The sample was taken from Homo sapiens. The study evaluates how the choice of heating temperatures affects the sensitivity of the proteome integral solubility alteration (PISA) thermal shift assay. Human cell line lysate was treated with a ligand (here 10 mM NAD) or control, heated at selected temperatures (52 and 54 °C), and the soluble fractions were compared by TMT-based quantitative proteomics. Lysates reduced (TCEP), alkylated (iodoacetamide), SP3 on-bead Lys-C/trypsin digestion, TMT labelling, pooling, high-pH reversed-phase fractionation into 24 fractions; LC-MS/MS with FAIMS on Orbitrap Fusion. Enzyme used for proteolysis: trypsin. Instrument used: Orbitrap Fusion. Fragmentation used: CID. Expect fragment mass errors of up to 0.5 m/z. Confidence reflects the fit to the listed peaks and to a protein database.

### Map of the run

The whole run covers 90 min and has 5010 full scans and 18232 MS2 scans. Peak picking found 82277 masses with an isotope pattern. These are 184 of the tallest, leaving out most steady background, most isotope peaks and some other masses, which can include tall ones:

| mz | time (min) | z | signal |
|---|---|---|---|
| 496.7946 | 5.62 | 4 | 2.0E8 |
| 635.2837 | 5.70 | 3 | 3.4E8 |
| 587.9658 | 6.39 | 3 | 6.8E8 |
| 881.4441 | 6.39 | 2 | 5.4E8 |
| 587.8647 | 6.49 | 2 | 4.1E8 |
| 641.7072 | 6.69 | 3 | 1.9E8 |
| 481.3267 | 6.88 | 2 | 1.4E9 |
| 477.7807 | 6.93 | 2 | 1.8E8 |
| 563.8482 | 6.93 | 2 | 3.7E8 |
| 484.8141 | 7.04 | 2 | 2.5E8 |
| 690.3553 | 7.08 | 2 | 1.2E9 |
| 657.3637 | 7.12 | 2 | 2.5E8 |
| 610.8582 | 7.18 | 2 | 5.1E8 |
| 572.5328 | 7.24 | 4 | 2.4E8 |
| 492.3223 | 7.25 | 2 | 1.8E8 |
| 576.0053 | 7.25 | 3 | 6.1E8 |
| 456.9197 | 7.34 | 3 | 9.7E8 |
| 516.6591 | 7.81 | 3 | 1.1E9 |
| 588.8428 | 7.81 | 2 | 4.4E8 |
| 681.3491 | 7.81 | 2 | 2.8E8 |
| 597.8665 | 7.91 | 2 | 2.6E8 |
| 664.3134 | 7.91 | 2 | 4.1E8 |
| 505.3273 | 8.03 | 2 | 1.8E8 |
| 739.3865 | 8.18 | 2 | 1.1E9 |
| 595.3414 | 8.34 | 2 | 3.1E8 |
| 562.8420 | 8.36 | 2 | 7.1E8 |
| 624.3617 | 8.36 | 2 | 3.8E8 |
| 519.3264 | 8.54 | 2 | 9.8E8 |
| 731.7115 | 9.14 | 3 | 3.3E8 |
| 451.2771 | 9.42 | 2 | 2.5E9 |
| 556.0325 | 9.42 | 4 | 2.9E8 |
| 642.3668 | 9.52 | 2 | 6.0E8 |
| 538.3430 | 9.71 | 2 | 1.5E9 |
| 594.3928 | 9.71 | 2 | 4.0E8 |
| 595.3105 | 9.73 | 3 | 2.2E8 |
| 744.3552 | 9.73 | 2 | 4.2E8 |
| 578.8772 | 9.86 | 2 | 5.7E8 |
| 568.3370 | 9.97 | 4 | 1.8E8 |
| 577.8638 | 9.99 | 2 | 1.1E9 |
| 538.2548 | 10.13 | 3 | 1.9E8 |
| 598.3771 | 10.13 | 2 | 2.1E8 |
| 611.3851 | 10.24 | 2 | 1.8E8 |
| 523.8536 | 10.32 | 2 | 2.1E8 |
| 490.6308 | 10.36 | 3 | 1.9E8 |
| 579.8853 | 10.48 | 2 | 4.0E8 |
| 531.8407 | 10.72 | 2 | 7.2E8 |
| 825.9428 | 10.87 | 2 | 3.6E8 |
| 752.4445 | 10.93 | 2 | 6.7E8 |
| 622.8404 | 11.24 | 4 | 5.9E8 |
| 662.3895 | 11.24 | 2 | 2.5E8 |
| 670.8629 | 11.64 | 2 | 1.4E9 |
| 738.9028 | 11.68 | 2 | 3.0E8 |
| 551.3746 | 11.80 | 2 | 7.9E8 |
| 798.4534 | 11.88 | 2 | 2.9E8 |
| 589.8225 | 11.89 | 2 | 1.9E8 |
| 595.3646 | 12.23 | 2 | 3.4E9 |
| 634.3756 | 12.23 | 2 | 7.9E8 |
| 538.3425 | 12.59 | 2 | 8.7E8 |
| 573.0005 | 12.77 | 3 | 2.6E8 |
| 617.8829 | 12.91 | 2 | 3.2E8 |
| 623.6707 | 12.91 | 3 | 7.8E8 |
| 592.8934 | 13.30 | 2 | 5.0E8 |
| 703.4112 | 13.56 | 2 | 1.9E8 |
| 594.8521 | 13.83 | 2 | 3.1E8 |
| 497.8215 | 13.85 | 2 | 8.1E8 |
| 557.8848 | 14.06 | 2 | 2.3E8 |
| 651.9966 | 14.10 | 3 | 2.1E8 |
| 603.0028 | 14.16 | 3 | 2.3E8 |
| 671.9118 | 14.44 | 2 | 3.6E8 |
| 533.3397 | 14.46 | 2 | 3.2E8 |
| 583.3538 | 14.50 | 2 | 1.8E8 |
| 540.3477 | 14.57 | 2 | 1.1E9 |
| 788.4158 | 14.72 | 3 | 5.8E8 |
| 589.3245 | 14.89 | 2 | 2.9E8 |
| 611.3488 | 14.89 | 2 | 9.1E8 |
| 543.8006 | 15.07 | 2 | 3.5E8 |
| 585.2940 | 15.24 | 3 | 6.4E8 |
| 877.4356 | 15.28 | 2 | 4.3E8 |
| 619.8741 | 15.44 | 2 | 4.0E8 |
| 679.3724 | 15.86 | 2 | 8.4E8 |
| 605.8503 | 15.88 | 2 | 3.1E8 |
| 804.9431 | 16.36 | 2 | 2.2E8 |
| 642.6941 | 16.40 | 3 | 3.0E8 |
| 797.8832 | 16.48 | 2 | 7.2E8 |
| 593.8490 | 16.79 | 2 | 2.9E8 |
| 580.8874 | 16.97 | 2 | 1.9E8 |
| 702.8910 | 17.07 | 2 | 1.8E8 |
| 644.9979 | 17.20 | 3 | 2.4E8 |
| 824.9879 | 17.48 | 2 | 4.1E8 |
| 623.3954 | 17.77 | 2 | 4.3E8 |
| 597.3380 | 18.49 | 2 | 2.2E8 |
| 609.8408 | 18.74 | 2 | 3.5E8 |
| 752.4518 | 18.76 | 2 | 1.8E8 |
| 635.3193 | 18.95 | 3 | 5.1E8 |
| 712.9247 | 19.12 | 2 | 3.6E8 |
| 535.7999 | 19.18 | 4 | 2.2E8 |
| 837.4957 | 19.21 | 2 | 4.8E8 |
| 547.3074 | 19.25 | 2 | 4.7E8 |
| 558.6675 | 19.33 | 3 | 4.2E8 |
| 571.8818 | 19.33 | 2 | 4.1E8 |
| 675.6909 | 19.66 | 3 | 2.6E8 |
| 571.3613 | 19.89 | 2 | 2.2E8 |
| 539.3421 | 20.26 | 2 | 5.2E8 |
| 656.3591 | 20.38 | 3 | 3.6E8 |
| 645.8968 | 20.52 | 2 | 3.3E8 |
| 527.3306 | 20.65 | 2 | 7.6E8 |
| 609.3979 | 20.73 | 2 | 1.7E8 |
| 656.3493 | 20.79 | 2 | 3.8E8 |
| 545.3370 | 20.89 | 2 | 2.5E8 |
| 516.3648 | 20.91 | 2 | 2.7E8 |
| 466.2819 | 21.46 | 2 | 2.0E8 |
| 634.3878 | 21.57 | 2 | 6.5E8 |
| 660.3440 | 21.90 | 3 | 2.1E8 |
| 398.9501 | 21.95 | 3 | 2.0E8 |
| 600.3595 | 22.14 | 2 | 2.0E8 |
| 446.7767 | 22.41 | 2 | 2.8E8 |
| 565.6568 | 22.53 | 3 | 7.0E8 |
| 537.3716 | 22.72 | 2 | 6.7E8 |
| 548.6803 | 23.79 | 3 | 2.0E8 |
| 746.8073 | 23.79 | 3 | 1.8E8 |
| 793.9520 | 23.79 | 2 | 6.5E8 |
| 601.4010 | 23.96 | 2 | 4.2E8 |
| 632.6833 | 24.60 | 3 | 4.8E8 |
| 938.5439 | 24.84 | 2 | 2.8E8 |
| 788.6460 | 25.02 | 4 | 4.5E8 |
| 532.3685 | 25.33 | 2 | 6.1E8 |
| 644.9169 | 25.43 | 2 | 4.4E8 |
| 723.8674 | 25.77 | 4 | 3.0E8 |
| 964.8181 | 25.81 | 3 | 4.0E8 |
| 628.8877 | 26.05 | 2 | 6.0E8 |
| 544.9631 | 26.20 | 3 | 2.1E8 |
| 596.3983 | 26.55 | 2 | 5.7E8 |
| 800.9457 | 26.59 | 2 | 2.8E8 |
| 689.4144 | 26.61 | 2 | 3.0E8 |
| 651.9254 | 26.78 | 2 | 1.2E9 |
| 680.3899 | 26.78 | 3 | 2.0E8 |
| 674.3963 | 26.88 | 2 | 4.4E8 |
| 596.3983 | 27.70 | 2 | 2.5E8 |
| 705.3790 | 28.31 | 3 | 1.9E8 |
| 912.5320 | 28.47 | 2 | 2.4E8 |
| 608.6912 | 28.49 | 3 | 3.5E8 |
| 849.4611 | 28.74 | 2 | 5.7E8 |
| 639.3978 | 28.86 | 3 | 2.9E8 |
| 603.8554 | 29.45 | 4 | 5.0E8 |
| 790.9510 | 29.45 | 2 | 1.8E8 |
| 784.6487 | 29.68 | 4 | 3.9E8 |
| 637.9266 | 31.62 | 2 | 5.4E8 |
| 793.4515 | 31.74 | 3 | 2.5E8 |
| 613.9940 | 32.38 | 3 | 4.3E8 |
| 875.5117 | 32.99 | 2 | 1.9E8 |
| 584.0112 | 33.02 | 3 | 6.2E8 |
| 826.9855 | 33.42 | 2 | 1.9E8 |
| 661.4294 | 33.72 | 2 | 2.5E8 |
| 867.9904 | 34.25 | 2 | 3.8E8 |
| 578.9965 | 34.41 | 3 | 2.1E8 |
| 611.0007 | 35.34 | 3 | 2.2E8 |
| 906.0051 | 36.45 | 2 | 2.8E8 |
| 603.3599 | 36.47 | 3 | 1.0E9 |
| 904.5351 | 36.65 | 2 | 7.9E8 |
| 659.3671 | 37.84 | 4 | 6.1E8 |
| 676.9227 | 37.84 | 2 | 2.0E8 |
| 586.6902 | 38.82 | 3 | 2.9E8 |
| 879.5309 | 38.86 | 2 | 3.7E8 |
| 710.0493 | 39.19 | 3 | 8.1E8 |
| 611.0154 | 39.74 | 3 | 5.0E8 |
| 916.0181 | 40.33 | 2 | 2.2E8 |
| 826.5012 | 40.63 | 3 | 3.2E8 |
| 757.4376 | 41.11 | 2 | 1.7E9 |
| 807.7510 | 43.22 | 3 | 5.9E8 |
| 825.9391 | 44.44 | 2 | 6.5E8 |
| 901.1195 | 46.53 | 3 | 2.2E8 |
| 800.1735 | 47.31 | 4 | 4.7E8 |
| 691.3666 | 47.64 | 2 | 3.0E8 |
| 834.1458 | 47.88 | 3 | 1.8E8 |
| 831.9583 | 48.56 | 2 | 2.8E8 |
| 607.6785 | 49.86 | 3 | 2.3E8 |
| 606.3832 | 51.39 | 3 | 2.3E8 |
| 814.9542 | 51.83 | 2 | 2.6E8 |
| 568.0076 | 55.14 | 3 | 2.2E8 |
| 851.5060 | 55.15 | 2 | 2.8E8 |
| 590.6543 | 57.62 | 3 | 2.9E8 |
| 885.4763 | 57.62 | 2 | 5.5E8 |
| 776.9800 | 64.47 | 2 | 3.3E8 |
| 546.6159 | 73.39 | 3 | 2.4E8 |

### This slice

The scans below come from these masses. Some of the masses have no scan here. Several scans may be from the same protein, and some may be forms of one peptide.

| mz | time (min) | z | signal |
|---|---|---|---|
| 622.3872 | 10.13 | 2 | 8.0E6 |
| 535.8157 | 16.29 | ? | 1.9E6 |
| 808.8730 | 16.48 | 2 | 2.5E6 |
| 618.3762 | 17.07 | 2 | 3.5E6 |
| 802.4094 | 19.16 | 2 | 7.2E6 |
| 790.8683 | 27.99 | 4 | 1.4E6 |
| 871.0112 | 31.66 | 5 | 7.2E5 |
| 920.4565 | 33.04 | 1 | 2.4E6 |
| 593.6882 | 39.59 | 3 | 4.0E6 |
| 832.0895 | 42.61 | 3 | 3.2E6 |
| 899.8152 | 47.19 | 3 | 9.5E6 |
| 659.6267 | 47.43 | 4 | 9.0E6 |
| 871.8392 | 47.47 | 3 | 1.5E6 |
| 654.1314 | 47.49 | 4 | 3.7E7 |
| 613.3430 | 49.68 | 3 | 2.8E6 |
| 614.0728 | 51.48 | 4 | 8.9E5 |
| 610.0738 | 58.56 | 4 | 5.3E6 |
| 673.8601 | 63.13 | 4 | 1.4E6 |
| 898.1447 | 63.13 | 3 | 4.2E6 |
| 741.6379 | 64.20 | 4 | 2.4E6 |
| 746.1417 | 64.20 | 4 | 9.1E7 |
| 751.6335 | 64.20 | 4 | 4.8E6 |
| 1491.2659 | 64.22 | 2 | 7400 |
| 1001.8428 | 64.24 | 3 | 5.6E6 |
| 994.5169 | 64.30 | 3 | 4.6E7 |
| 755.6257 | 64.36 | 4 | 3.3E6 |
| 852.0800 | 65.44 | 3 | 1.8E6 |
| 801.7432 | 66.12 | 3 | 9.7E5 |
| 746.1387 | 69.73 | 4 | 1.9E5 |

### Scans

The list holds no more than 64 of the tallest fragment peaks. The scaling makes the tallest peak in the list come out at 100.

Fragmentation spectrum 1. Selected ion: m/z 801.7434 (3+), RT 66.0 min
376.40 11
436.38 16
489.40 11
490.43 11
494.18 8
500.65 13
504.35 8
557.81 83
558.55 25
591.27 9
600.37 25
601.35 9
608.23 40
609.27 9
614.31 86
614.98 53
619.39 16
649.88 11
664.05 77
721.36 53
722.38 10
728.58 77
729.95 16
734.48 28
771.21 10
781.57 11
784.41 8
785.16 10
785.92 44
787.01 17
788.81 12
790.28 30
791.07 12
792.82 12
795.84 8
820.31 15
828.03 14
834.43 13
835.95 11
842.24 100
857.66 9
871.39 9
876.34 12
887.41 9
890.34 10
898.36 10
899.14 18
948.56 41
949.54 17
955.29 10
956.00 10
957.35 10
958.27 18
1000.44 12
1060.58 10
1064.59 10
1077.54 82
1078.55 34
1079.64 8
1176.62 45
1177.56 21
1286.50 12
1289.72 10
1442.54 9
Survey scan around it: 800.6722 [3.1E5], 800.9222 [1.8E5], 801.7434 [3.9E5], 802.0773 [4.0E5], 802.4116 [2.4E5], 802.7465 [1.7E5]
Leading candidate: (tmt)-IFEDHENLVENLLNW(diox)TR [0.90]
Protein: Ras-associated and pleckstrin homology domains-containing protein 1 (RAPH1, Q70E73)
Peak assignments:
y3+ 494.18
y4+ 608.23
y5+ 721.36
y6+ 834.43
y7+ 948.56
y8+ 1077.54
y9+ 1176.62
y10+ 1289.72
y15++ 957.35
b2+ 490.43
b3+ 619.39
b4+ 734.48
b5+ 871.39
b5++ 436.38
b6+ 1000.44
b7++ 557.81
b8++ 614.31
b9++ 664.05
b10++ 728.58
b12++ 842.24
b13++ 898.36
b14++ 956.00
b15++ 1064.59
y4-NH3+ 591.27
p-H2O+++ 795.84
y4+ isotope 609.27
y5+ isotope 722.38
y7+ isotope 949.54
y8+ isotope 1078.55
y9+ isotope 1177.56

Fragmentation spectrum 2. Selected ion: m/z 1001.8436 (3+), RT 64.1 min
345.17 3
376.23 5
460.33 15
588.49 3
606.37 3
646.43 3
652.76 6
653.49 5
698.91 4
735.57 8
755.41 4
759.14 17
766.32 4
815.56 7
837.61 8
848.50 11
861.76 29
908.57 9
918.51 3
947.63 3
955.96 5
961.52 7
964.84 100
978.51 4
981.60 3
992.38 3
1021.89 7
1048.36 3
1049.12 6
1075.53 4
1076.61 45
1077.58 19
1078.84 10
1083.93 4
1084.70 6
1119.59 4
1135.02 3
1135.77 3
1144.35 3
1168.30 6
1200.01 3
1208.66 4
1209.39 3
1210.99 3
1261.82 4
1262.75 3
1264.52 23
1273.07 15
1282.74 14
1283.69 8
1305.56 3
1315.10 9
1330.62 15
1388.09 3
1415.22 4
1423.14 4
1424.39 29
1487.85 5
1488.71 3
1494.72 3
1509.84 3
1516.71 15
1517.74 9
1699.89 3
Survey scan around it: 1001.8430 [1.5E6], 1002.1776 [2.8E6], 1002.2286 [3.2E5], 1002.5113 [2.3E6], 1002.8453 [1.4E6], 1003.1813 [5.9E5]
Leading candidate: (tmt)-DDQFLLDGQLLPDNFIAAC(cam)TEK(tmt) with a sodium ion in place of a proton (+21.982 Da); the site is not settled [0.90]
Protein: S-formylglutathione hydrolase (ESD, P10768)
Peak assignments:
y1+ 376.23
y3+ 606.37
y4+ 766.32
y5+ 837.61
y6+ 908.57
y9+ 1282.74
y11+ 1516.71
y11++ 759.14
y12++ 815.56
y15++ 964.84
y17++ 1078.84
y19++ 1208.66
y20++ 1273.07
y21++ 1330.62
b1+ 345.17
b2+ 460.33
b5+ 848.50
b6+ 961.52
b7+ 1076.61
b9+ 1261.82
b11+ 1487.85
b13++ 861.76
b14++ 918.51
b18++ 1119.59
b21++ 1315.10
b7+ isotope 1077.58
b9+ isotope 1262.75
y9+ isotope 1283.69
b11+ isotope 1488.71
y11+ isotope 1517.74

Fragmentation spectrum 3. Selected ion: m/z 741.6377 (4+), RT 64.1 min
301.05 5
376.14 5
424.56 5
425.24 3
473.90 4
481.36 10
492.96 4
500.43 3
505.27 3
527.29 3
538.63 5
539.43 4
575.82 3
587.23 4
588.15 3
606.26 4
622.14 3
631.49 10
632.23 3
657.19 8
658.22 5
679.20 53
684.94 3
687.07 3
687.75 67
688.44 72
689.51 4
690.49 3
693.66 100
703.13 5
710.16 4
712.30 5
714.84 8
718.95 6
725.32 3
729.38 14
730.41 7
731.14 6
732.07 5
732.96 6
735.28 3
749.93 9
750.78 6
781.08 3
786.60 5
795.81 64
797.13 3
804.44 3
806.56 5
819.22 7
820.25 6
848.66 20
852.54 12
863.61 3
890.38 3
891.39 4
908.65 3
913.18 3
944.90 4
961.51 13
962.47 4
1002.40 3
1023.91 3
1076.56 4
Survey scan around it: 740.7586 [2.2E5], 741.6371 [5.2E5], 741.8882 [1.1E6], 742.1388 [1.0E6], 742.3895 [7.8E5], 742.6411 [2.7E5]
Leading candidate: no reliable match

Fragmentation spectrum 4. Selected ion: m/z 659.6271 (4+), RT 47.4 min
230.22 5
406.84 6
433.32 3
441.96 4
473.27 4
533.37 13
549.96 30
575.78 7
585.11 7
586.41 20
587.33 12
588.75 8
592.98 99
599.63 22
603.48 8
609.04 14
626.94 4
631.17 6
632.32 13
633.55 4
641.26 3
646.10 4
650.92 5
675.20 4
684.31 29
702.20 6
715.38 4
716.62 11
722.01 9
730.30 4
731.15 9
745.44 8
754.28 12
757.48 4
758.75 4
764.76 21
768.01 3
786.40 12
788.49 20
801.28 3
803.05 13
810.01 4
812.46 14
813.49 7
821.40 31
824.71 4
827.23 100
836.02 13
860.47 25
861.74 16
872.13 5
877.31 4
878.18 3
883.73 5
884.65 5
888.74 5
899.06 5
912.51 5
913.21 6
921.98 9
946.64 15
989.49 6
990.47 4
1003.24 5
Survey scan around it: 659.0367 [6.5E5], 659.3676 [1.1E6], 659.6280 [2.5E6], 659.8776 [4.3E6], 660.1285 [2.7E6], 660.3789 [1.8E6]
Leading candidate: no reliable match

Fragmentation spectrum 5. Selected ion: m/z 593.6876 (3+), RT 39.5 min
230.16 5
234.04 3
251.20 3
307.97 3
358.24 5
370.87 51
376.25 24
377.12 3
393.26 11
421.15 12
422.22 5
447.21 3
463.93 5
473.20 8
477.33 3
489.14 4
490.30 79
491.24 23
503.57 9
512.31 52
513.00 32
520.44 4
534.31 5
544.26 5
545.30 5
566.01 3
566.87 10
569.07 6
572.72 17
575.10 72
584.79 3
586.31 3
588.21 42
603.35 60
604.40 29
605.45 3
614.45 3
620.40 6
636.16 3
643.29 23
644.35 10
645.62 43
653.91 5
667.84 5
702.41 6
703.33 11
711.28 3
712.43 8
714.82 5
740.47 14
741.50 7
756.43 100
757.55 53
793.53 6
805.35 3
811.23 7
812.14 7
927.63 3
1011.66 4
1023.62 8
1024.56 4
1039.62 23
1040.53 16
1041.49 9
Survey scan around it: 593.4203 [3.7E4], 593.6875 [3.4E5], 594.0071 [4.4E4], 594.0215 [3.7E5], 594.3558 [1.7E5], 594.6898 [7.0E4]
Leading candidate: (tmt)-QWVIPWHLNK(tmt) [0.99]
Protein: Large ribosomal subunit protein uL29m (MRPL47, Q9HD33)
Peak assignments:
y1+ 376.25
y2+ 490.30
y3+ 603.35
y4+ 740.47
y4++ 370.87
y5++ 463.93
y6+ 1023.62
y6++ 512.31
y7++ 569.07
b2+ 544.26
b3+ 643.29
b4+ 756.43
b6+ 1039.62
b6++ 520.44
b8++ 645.62
y1+ isotope 377.12
y2+ isotope 491.24
y3+ isotope 604.40
b3+ isotope 644.35
y4+ isotope 741.50
b4+ isotope 757.55
y6+ isotope 1024.56
b6+ isotope 1040.53

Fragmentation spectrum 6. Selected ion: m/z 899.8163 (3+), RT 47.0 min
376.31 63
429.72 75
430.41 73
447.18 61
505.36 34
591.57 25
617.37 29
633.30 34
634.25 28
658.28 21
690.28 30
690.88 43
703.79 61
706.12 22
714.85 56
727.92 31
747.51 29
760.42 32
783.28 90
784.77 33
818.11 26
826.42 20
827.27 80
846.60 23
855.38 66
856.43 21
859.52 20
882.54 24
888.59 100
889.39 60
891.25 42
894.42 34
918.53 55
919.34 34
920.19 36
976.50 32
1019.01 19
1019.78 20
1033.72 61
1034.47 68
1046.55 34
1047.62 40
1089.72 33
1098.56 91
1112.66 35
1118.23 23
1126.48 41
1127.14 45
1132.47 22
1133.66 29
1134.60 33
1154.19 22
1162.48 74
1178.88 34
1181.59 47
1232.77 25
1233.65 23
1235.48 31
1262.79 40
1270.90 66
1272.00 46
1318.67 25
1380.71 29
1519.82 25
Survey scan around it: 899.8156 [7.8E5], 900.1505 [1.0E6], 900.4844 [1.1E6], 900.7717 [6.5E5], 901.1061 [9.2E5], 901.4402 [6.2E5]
Leading candidate: (tmt)-LFRPDNFIFGQSGAGNNWAK(tmt) [0.99]
Protein: Tubulin beta-3 chain (TUBB3, Q13509)
Peak assignments:
y1+ 376.31
y2+ 447.18
y3+ 633.30
y4+ 747.51
y6+ 918.53
y8+ 1046.55
y9+ 1133.66
y11+ 1318.67
b5++ 429.72
b8+ 1232.77
b9++ 690.28
b11++ 783.28
b12++ 826.42
b13++ 855.38
b16++ 976.50
b18++ 1126.48
y6+ isotope 919.34
b8+ isotope 1233.65

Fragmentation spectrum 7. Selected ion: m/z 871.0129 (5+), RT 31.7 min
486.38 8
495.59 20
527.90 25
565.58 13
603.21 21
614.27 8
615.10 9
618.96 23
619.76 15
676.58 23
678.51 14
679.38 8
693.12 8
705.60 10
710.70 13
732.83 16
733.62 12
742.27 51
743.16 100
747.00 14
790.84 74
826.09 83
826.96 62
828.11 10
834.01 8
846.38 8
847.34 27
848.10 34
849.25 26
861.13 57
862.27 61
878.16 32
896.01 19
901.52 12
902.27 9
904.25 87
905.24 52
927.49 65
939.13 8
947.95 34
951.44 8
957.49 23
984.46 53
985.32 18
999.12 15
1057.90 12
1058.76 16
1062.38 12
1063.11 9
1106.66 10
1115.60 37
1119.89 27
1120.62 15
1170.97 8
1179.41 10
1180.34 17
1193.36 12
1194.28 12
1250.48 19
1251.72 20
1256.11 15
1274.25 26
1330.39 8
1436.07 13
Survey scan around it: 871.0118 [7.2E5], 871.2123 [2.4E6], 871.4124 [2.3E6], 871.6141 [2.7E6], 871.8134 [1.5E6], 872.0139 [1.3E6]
Leading candidate: (tmt)-RGSMYM(ox)QQQQPLLSTQDFNMAADIDPQNADVYHHR [0.55]; or (tmt)-RGSM(ox)YMQQQQPLLSTQDFNMAADIDPQNADVYHHR [0.40]
Protein: Mitochondrial import receptor subunit TOM70 (TOMM70, O94826)
Peak assignments (top candidate):
y10++ 618.96
y11++ 676.58
y12++ 732.83
y18++ 1057.90
y18+++ 705.60
y20++ 1179.41
b6++ 486.38
b8++ 614.27
b9++ 678.51
b10++ 742.27
b12++ 847.34
b13++ 904.25
b14++ 947.95
b16++ 1062.38
b17++ 1119.89
b18++ 1193.36
b19++ 1250.48
y25-NH3+++ 951.44
b11++ or y13++ 790.84
y14++ or y6+ 826.09

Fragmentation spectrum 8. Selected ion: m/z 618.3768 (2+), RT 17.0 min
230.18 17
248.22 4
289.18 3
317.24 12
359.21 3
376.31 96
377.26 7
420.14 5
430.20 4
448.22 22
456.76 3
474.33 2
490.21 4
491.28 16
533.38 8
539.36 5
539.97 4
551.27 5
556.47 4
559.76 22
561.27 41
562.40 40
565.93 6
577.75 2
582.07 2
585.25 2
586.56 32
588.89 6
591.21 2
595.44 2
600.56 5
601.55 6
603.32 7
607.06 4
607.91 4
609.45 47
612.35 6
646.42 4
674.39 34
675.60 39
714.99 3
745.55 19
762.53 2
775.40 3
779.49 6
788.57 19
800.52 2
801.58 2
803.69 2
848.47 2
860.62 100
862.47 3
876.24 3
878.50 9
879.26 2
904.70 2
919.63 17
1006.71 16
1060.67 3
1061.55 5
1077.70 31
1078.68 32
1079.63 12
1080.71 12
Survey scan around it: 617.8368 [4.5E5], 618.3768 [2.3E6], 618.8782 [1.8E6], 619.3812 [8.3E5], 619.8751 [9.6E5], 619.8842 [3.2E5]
Leading candidate: (tmt)-SMLLADK(tmt) [0.99]
Protein: Mitochondrial import receptor subunit TOM70 (TOMM70, O94826)
Peak assignments:
y1+ 376.31
y2+ 491.28
y4+ 675.60
y5+ 788.57
y6+ 919.63
b1+ 317.24
b2+ 448.22
b3+ 561.27
b4+ 674.39
b5+ 745.55
b6+ 860.62
y1-NH3+ 359.21
y2-NH3+ 474.33
b2-H2O+ 430.20
a1+ 289.18
a2+ 420.14
a3+ 533.38
a4+ 646.42
p-H2O++ 609.45
y1+ isotope 377.26

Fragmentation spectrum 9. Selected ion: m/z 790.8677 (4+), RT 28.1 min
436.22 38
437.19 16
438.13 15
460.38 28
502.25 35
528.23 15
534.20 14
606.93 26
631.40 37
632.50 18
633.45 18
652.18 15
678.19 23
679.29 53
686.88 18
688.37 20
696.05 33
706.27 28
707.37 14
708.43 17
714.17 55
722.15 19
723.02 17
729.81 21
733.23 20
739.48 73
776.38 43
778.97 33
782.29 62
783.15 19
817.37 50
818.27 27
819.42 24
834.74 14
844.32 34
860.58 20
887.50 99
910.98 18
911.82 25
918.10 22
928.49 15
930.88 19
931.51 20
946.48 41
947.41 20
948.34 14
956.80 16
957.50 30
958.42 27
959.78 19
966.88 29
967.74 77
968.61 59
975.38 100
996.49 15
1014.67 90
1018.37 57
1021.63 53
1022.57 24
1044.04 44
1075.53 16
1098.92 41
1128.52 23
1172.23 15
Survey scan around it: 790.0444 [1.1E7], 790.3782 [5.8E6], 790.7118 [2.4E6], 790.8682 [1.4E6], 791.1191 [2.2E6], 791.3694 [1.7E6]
Leading candidate: (tmt)-EEMSLSDLNSQDRVDHEEWEMVPR [0.99]
Protein: Starch-binding domain-containing protein 1 (STBD1, O95210)
Peak assignments:
y4+ 502.25
y5+ 631.40
y6+ 817.37
y7+ 946.48
y8+ 1075.53
y9++ 606.93
b4+ 706.27
b7+ 1021.63
b15++ 975.38
b18+++ 782.29
b19+++ 844.32
y7-H2O+ 928.49
b4-H2O+ 688.37
a2+ 460.38
y17+++ or y11++ 714.17
y5+ isotope 632.50
b4+ isotope 707.37
y6+ isotope 818.27
y7+ isotope 947.41
b7+ isotope 1022.57

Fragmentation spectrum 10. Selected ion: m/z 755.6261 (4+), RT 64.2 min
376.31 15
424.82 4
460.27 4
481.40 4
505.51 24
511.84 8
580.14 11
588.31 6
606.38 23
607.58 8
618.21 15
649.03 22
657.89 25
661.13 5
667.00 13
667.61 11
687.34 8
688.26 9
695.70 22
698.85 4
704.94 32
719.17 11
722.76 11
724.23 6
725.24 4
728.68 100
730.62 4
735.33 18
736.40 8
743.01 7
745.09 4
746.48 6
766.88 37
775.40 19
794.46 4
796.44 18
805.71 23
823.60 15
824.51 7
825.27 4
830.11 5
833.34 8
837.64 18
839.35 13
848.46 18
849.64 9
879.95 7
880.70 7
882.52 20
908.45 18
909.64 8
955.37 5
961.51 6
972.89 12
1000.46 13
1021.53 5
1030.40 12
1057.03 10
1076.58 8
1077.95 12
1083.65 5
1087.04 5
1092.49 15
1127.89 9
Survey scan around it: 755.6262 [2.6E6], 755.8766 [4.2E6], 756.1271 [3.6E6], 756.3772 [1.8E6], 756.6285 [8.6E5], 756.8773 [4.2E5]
Relative to scan 2, this peptide measures about 15.97 Da heavier. Recurring here: scan 2's b2+, b5+, b6+, b7+, y1+, y3+ and y6+. Moved by the same mass, divided by the ion's charge: that scan's b18++ to 1127.89, y11++ to 766.88, y12++ to 823.60.
Leading candidate: (tmt)-DDQFLLDGQLLPDNFIAAC(cam)TEK(tmt) with a calcium ion in place of two protons (+37.947 Da); the site is not settled [0.90]
Protein: S-formylglutathione hydrolase (ESD, P10768)
Peak assignments:
y1+ 376.31
y3+ 606.38
y6+ 908.45
y7+ 1021.53
y11++ 766.88
y12++ 823.60
y13++ 879.95
b2+ 460.27
b3+ 588.31
b4+ 735.33
b5+ 848.46
b6+ 961.51
b7+ 1076.58
b15++ 1000.46
b18++ 1127.89
y3+ isotope 607.58
b4+ isotope 736.40
b5+ isotope 849.64
y6+ isotope 909.64

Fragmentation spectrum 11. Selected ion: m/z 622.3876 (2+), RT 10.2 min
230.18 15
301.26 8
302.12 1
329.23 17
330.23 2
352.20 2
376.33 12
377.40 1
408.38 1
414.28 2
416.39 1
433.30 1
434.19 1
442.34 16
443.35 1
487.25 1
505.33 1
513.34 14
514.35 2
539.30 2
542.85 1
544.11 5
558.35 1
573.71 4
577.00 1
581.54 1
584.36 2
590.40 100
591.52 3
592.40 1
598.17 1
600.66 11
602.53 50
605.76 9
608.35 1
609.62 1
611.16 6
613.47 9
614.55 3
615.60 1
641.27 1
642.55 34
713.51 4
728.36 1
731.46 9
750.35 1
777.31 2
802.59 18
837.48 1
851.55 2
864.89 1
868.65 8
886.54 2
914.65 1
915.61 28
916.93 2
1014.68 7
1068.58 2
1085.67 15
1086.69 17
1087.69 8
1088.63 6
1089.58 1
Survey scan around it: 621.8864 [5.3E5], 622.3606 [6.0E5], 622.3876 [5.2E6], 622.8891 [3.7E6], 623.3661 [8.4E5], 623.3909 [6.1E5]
Leading candidate: (tmt)-VLAEPEK(tmt) [0.99]
Protein: Volume-regulated anion channel subunit LRRC8E (LRRC8E, Q6NSJ5)
Peak assignments:
y1+ 376.33
y3+ 602.53
y4+ 731.46
y5+ 802.59
y6+ 915.61
b1+ 329.23
b2+ 442.34
b3+ 513.34
b4+ 642.55
b6+ 868.65
y3-H2O+ 584.36
y4-H2O+ 713.51
b6-NH3+ 851.55
a1+ 301.26
p-H2O++ 613.47
y1+ isotope 377.40
b2+ isotope 443.35
b3+ isotope 514.35

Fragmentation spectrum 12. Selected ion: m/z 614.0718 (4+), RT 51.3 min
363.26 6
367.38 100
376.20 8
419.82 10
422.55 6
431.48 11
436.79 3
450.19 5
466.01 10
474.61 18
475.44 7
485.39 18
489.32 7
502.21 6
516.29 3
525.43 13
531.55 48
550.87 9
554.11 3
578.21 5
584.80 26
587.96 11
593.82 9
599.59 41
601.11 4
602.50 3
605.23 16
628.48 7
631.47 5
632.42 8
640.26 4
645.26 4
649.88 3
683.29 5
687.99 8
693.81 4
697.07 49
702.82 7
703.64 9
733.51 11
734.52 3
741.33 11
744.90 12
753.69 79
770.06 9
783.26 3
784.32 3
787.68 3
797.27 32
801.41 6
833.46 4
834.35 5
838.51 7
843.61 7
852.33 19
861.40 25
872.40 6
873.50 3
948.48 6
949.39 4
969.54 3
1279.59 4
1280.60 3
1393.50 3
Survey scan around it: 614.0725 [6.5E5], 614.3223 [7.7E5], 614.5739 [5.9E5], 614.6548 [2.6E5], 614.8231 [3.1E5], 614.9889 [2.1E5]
Leading candidate: (tmt)-SYFSSFTDDIISQPM(ox)LK(tmt) [0.99]
Protein: Mitochondrial import receptor subunit TOM70 (TOMM70, O94826)
Peak assignments:
y1+ 376.20
y2+ 489.32
y4+ 733.51
y4++ 367.38
y5++ 431.48
y7++ 531.55
y8++ 587.96
y10++ 702.82
b5+ 801.41
b7++ 525.43
b9+ 1279.59
b9++ 640.26
b10++ 697.07
b12++ 797.27
a3+ 599.59
y6++ or b6++ 474.61
y11++ or b11++ 753.69
b13-H2O++ or b13-NH3++ 852.33
y5+ or b13++ 861.40
y4+ isotope 734.52
b9+ isotope 1280.60

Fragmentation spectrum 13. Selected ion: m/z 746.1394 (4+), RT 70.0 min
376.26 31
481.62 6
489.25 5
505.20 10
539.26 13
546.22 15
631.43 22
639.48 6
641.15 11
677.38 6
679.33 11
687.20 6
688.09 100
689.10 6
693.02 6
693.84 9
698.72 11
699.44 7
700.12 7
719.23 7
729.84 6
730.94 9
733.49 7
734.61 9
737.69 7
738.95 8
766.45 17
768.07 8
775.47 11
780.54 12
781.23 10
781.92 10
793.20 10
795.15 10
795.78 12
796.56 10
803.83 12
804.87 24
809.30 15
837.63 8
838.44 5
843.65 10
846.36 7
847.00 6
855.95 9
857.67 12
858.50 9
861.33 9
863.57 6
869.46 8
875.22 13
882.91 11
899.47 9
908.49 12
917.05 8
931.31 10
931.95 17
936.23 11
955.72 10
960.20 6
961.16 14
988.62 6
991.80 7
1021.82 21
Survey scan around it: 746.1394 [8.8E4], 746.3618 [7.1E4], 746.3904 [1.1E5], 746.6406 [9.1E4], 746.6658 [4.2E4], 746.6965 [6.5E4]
Compared with scan 2, this peptide measures about 21.98 Da lighter. The peaks in common include scan 2's y1+, y4+ and y6+.
Leading candidate: (tmt)-DDQFLLDGQLLPDNFIAAC(cam)TEK(tmt) [0.90]
Protein: S-formylglutathione hydrolase (ESD, P10768)
Peak assignments:
y1+ 376.26
y2+ 505.20
y4+ 766.45
y6+ 908.49
y10++ 699.44
b10++ 688.09
b12++ 793.20
y11-H2O++ 738.95

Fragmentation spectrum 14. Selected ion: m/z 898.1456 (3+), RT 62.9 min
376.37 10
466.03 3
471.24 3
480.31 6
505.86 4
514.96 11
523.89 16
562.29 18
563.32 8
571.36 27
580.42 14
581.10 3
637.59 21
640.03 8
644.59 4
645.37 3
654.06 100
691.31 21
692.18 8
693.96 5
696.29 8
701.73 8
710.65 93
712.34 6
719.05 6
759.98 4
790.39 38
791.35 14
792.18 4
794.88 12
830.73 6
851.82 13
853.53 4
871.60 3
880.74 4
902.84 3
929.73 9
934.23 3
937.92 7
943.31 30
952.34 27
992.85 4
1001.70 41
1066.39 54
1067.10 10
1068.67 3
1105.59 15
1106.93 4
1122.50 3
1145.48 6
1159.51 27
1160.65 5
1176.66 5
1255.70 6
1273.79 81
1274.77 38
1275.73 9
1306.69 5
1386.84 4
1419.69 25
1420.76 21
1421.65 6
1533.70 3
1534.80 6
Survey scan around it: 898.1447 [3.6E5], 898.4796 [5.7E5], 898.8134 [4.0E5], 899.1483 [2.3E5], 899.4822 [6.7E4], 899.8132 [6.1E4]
Leading candidate: (tmt)-DGFWSHSIFLPADTVVEWK(tmt) [0.99]
Protein: Starch-binding domain-containing protein 1 (STBD1, O95210)
Peak assignments:
y1+ 376.37
y2+ 562.29
y3+ 691.31
y4+ 790.39
y7+ 1105.59
y8+ 1176.66
y9+ 1273.79
y9++ 637.59
y10+ 1386.84
y10++ 693.96
y11+ 1533.70
b6++ 480.31
b7++ 523.89
b8+ 1159.51
b8++ 580.42
b9+ 1306.69
b9++ 654.06
b10+ 1419.69
b10++ 710.65
b12++ 794.88
b13++ 851.82
b15++ 952.34
b16++ 1001.70
b17++ 1066.39
y9-H2O+ 1255.70
b8-H2O++ 571.36
y2+ isotope 563.32
y3+ isotope 692.18
y4+ isotope 791.35
b8+ isotope 1160.65
y9+ isotope 1274.77
b10+ isotope 1420.76

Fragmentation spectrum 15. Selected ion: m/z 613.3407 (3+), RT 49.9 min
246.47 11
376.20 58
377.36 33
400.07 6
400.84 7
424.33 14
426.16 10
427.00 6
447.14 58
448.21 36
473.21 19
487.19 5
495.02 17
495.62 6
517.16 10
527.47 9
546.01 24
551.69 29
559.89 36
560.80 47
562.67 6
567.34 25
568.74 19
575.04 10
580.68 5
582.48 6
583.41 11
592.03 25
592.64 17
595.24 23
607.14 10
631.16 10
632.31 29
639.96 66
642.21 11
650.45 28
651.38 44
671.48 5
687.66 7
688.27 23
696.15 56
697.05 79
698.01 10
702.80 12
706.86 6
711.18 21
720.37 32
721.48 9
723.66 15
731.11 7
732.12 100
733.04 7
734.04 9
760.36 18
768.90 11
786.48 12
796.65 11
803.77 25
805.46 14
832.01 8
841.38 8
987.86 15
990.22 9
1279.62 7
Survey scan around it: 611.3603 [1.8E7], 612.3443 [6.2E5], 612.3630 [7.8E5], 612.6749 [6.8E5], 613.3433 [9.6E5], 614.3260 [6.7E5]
Leading candidate: none found

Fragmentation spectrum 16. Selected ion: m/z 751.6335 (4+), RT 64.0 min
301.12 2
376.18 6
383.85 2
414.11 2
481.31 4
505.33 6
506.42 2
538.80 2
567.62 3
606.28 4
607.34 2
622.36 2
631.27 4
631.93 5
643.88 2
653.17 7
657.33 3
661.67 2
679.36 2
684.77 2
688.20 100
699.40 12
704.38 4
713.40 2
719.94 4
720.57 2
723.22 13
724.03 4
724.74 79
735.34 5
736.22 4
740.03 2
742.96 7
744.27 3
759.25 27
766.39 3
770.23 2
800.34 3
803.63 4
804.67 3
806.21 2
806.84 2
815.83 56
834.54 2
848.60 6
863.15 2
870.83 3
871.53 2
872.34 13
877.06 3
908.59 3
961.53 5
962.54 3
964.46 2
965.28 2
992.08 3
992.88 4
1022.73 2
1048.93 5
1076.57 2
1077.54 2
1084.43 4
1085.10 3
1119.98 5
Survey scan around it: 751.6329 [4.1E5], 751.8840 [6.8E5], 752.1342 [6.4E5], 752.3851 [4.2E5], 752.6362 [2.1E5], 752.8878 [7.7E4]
The same neutral mass as scan 2, at another charge and at about the same time. The peaks in common include that scan's b6+, b7+, y1+, y3+, y4+, y6+, y11++ and y12++.
Leading candidate: (tmt)-DDQFLLDGQLLPDNFIAAC(cam)TEK(tmt) plus a sodium ion in place of a proton (+21.982 Da), site not determined [0.90]
Protein: S-formylglutathione hydrolase (ESD, P10768)
Peak assignments:
y1+ 376.18
y2+ 505.33
y3+ 606.28
y4+ 766.39
y6+ 908.59
y11++ 759.25
y12++ 815.83
y13++ 872.34
b4+ 735.34
b5+ 848.60
b6+ 961.53
b7+ 1076.57
b10++ 688.20
b15++ 992.08
y2+ isotope 506.42
y3+ isotope 607.34
b6+ isotope 962.54
b7+ isotope 1077.54

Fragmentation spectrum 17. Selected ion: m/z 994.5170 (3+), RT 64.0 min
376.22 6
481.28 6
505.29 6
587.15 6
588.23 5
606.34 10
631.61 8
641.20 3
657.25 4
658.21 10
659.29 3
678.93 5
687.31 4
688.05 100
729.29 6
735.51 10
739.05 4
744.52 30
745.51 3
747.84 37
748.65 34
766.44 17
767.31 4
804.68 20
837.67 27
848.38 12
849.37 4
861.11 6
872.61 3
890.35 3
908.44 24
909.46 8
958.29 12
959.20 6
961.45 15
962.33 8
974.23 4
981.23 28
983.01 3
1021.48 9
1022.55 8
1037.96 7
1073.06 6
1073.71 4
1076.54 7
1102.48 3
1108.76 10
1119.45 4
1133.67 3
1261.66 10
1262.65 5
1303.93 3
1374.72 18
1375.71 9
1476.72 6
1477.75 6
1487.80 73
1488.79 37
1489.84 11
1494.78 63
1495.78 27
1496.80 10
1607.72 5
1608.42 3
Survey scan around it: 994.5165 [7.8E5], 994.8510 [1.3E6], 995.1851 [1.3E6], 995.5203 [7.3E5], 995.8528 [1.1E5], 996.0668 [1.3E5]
Same neutral mass as scan 13, in a different charge state, but 6 min earlier. Recurring here: scan 13's b10++, y1+, y2+, y4+ and y6+.
Leading candidate: (tmt)-DDQFLLDGQLLPDNFIAAC(cam)TEK(tmt) [0.99]
Protein: S-formylglutathione hydrolase (ESD, P10768)
Peak assignments:
y1+ 376.22
y2+ 505.29
y3+ 606.34
y4+ 766.44
y6+ 908.44
y7+ 1021.48
y11+ 1494.78
y11++ 747.84
y12+ 1607.72
y12++ 804.68
y13++ 861.11
b5+ 848.38
b6+ 961.45
b7+ 1076.54
b8+ 1133.67
b10+ 1374.72
b10++ 688.05
b11+ 1487.80
b11++ 744.52
b15++ 981.23
b17++ 1073.06
b18++ 1108.76
y11-H2O+ 1476.72
b11-H2O++ or b4+ 735.51
b9+ or y20++ 1261.66
y4+ isotope 767.31
b5+ isotope 849.37
y6+ isotope 909.46
b6+ isotope 962.33
y7+ isotope 1022.55
b10+ isotope 1375.71
b11+ isotope 1488.79
y11+ isotope 1495.78

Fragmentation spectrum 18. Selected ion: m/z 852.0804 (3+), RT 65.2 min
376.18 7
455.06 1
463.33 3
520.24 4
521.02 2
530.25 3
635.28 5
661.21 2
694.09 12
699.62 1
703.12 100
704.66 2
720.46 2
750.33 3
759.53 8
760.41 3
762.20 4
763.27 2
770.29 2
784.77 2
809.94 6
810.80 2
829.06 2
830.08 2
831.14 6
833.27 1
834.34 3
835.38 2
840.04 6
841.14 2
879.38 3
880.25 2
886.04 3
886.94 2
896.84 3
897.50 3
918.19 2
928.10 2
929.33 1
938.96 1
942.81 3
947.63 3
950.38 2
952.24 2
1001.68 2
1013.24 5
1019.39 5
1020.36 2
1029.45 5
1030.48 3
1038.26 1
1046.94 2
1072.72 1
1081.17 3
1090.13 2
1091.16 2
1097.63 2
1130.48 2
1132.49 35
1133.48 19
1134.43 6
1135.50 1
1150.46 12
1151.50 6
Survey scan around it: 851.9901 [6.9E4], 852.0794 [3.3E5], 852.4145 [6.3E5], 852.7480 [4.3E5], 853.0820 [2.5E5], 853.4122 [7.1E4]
Leading candidate: (ac)-MENLMTSSTLPPLFADEDGSK(tmt) [0.99]
Protein: High mobility group protein 20A (HMG20A, Q9NP66)
Peak assignments:
y1+ 376.18
y2+ 463.33
y3+ 520.24
y4+ 635.28
y6+ 879.38
y7+ 950.38
y11++ 703.12
y12++ 759.53
y13++ 809.94
y15++ 896.84
y16++ 947.63
b4+ 530.25
b6+ 762.20
b10+ 1150.46
y11-H2O++ 694.09
b9-H2O+ 1019.39
b10-H2O+ 1132.49
b6+ isotope 763.27
y6+ isotope 880.25
b9-H2O+ isotope 1020.36
b10-H2O+ isotope 1133.48
b10+ isotope 1151.50

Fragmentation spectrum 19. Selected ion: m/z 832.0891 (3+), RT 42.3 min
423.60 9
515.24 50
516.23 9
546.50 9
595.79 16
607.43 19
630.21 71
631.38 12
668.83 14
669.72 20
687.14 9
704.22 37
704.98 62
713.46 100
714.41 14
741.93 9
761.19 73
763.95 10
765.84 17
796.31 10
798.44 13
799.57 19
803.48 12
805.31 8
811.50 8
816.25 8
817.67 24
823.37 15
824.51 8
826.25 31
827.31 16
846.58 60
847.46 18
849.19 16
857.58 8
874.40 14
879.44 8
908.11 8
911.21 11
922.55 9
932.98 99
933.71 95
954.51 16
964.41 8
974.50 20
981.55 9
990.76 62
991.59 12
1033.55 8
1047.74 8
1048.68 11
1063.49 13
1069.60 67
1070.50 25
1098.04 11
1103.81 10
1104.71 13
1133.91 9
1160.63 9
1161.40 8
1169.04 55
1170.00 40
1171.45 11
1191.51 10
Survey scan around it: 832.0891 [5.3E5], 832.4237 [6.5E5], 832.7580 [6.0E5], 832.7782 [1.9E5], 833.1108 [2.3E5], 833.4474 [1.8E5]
Leading candidate: (tmt)-AVDDGYNVQPDTVAPIWNLR + a sodium ion in place of a proton (+21.982 Da) (site open) [0.90]
Protein: Sulfite oxidase, mitochondrial (SUOX, P51687)
Peak assignments:
y6+ 798.44
y9+ 1069.60
y13++ 765.84
y14++ 823.37
y16++ 932.98
y17++ 990.76
b3+ 515.24
b4+ 630.21
b5+ 687.14
b7+ 964.41
b8+ 1063.49
b9+ 1191.51
b11++ 713.46
b12++ 763.95
b14++ 849.19
b19++ 1160.63
b11-H2O++ 704.22
p-H2O+++ 826.25
b3+ isotope 516.23
b4+ isotope 631.38
y9+ isotope 1070.50

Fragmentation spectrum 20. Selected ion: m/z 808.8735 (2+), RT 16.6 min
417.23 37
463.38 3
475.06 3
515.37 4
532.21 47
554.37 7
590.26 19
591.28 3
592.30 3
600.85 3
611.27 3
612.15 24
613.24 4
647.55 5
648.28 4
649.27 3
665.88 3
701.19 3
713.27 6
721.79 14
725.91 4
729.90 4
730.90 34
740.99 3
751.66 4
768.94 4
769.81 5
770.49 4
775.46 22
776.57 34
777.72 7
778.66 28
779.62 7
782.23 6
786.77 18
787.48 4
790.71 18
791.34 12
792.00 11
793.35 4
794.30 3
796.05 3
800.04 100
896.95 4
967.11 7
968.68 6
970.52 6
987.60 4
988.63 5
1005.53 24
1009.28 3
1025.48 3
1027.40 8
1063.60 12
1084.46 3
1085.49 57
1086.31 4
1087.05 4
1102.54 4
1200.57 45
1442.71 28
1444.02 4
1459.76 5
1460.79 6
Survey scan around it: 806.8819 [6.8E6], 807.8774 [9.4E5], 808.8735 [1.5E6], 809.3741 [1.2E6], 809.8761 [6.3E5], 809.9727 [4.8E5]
Leading candidate: (tmt)-GSTDNLMDDIER, carrying a sodium ion in place of a proton (+21.982 Da) at an undetermined site [0.90]
Protein: T-complex protein 1 subunit theta (CCT8, P50990)
Peak assignments:
y3+ 417.23
y4+ 532.21
y6+ 778.66
y8+ 1005.53
y11++ 665.88
b4+ 612.15
b7+ 970.52
b8+ 1085.49
b9+ 1200.57
b11+ 1442.71
y4-NH3+ 515.37
y8-H2O+ 987.60
p-H2O++ 800.04
b4+ isotope 613.24
y6+ isotope 779.62
b8+ isotope 1086.31

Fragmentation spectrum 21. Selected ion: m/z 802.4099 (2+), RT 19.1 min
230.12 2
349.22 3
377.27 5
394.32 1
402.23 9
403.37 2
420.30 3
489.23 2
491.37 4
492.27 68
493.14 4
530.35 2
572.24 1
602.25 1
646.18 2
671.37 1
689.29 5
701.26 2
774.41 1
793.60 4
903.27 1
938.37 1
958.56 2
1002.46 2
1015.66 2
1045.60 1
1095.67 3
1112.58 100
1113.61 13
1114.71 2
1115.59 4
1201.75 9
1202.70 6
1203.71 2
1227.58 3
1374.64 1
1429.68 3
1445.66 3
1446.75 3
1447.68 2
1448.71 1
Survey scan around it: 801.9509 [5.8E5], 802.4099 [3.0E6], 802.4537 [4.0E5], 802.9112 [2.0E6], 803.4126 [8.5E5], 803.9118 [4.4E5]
Leading candidate: (tmt)-FDPGPC(cam)VLGQER [0.99]
Protein: E3 ubiquitin-protein ligase TRIM11 (TRIM11, Q96F44)
Peak assignments:
y4+ 489.23
y6+ 701.26
y9+ 1015.66
y10+ 1112.58
y11+ 1227.58
b1+ 377.27
b2+ 492.27
b7+ 1002.46
b8+ 1115.59
b11+ 1429.68
y10-NH3+ 1095.67
a1+ 349.22
p-H2O++ 793.60
b2+ isotope 493.14
y10+ isotope 1113.61

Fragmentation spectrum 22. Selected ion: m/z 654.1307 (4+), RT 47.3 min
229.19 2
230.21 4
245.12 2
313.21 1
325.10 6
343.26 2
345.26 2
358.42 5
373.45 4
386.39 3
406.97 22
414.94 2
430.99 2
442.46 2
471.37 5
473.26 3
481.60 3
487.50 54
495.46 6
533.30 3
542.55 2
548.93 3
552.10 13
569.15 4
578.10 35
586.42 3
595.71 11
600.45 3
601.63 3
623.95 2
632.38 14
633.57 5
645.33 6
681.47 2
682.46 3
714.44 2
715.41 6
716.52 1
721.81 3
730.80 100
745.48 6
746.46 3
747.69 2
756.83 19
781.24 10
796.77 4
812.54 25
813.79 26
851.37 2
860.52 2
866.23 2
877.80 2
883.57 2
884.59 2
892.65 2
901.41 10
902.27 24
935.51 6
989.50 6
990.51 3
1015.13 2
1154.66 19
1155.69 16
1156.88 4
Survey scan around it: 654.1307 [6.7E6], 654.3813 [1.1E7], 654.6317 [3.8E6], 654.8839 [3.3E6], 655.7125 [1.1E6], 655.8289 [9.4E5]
Leading candidate: (tmt)-FGVVLDEIK(tmt)PSSAPELQAVR [0.99]
Protein: Coatomer subunit epsilon (COPE, O14579)
Peak assignments:
y3+ 345.26
y4+ 473.26
y5+ 586.42
y6+ 715.41
y7+ 812.54
y7++ 406.97
y8+ 883.57
y11+ 1154.66
y11++ 578.10
y12++ 756.83
b3+ 533.30
b4+ 632.38
b5+ 745.48
b6+ 860.52
b7+ 989.50
b8++ 552.10
b9++ 730.80
b12++ 866.23
b13++ 901.41
b11-H2O++ or b11-NH3++ 813.79
b4+ isotope 633.57
y6+ isotope 716.52
b5+ isotope 746.46
b7+ isotope 990.51
y11+ isotope 1155.69

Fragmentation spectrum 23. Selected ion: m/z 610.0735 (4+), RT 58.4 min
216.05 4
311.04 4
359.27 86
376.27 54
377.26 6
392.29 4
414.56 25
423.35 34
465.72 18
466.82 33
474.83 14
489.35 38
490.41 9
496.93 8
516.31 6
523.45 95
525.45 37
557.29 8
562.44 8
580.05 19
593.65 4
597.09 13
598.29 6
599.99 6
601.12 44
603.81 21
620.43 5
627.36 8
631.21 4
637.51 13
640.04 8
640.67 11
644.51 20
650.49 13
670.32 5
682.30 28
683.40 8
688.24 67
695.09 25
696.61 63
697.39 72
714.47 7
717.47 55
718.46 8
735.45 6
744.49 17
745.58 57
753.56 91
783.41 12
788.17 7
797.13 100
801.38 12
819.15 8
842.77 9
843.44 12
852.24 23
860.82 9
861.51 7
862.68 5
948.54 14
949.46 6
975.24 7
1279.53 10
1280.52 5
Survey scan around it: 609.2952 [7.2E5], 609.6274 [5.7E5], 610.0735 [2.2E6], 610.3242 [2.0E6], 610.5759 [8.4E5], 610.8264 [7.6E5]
Compared with scan 12, this peptide measures about 15.99 Da lighter. Shared peaks include that scan's b5+, b7++, b9+, b9++, b10++, b12++, y1+ and y2+. Shifted by that mass, divided by the ion's charge: scan 12's y4+ to 717.47, y5++ to 423.35, y7++ to 523.45, y8++ to 580.05, y10++ to 695.09.
Leading candidate: (tmt)-SYFSSFTDDIISQPMLK(tmt) [0.99]
Protein: Mitochondrial import receptor subunit TOM70 (TOMM70, O94826)
Peak assignments:
y1+ 376.27
y2+ 489.35
y3+ 620.43
y4+ 717.47
y5++ 423.35
y6++ 466.82
y7++ 523.45
y8++ 580.05
y9++ 637.51
y10++ 695.09
y11++ 745.58
y12++ 819.15
b3+ 627.36
b4+ 714.47
b5+ 801.38
b6+ 948.54
b6++ 474.83
b7++ 525.45
b9+ 1279.53
b9++ 640.67
b10++ 696.61
b11++ 753.56
b12++ 797.13
b13++ 860.82
b15++ 975.24
b5-H2O+ 783.41
b9-H2O++ 631.21
b11-H2O++ 744.49
y4++ or y1-NH3+ 359.27
y1+ isotope 377.26
y2+ isotope 490.41
y4+ isotope 718.46
b6+ isotope 949.46
b9+ isotope 1280.52

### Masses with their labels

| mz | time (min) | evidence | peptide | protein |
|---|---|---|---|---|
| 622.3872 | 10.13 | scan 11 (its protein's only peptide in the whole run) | (tmt)-VLAEPEK(tmt) | LRRC8E (rests on one peptide) |
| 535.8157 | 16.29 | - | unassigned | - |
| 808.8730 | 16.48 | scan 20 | (tmt)-GSTDNLMDDIER and a sodium ion in place of a proton (+21.982 Da), position not fixed by the fragments | CCT8 |
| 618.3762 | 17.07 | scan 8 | (tmt)-SMLLADK(tmt) | TOMM70 |
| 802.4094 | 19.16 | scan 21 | (tmt)-FDPGPC(cam)VLGQER | TRIM11 |
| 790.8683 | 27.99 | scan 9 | (tmt)-EEMSLSDLNSQDRVDHEEWEMVPR | STBD1 |
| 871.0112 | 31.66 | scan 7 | (tmt)-RGSMYM(ox)QQQQPLLSTQDFNMAADIDPQNADVYHHR (site uncertain) | TOMM70 |
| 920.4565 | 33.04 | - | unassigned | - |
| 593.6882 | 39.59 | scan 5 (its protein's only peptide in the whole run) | (tmt)-QWVIPWHLNK(tmt) | MRPL47 (rests on one peptide) |
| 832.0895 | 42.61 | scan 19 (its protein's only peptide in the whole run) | (tmt)-AVDDGYNVQPDTVAPIWNLR + a sodium ion in place of a proton (+21.982 Da) (site open) | SUOX (rests on one peptide) |
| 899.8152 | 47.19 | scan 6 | (tmt)-LFRPDNFIFGQSGAGNNWAK(tmt) | TUBB3 |
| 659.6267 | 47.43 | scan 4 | unassigned | - |
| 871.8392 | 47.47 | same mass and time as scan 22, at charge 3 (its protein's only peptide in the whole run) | (tmt)-FGVVLDEIK(tmt)PSSAPELQAVR | COPE (rests on one peptide) |
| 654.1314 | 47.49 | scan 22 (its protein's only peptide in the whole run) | (tmt)-FGVVLDEIK(tmt)PSSAPELQAVR | COPE (rests on one peptide) |
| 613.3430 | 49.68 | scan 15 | unassigned | - |
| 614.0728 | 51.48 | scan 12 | (tmt)-SYFSSFTDDIISQPM(ox)LK(tmt) | TOMM70 |
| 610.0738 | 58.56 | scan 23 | (tmt)-SYFSSFTDDIISQPMLK(tmt) | TOMM70 |
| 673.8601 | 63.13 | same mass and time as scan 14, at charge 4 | (tmt)-DGFWSHSIFLPADTVVEWK(tmt) | STBD1 |
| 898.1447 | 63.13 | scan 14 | (tmt)-DGFWSHSIFLPADTVVEWK(tmt) | STBD1 |
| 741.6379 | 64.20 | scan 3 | unassigned | - |
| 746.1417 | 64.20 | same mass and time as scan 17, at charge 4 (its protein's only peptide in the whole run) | (tmt)-DDQFLLDGQLLPDNFIAAC(cam)TEK(tmt) | ESD (rests on one peptide) |
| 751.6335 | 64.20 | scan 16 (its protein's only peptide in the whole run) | (tmt)-DDQFLLDGQLLPDNFIAAC(cam)TEK(tmt) with a sodium ion in place of a proton (+21.982 Da); the site is not settled | ESD (rests on one peptide) |
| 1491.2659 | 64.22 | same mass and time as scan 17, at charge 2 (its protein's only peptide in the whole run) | (tmt)-DDQFLLDGQLLPDNFIAAC(cam)TEK(tmt) | ESD (rests on one peptide) |
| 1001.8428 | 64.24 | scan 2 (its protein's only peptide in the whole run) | (tmt)-DDQFLLDGQLLPDNFIAAC(cam)TEK(tmt) + a sodium ion in place of a proton (+21.982 Da) (site open) | ESD (rests on one peptide) |
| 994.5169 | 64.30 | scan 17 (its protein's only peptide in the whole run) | (tmt)-DDQFLLDGQLLPDNFIAAC(cam)TEK(tmt) | ESD (rests on one peptide) |
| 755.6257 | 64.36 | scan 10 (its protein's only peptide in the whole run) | (tmt)-DDQFLLDGQLLPDNFIAAC(cam)TEK(tmt) with a calcium ion in place of two protons (+37.947 Da) (unlocalised) | ESD (rests on one peptide) |
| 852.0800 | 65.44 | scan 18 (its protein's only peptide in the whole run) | (ac)-MENLMTSSTLPPLFADEDGSK(tmt) | HMG20A (rests on one peptide) |
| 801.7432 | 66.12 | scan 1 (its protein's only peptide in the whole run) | (tmt)-IFEDHENLVENLLNW(diox)TR | RAPH1 (rests on one peptide) |
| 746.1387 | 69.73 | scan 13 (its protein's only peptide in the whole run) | (tmt)-DDQFLLDGQLLPDNFIAAC(cam)TEK(tmt) | ESD (rests on one peptide) |

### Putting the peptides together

- Scans 7, 8, 12 and 23: 3 peptides of Mitochondrial import receptor subunit TOM70 (TOMM70, O94826). These scans cover residues 224-230, 259-275 and 373-407 of its 608 residues.
- Scans 9 and 14: 2 peptides of Starch-binding domain-containing protein 1 (STBD1, O95210). These scans cover residues 185-208 and 304-322 of its 358 residues.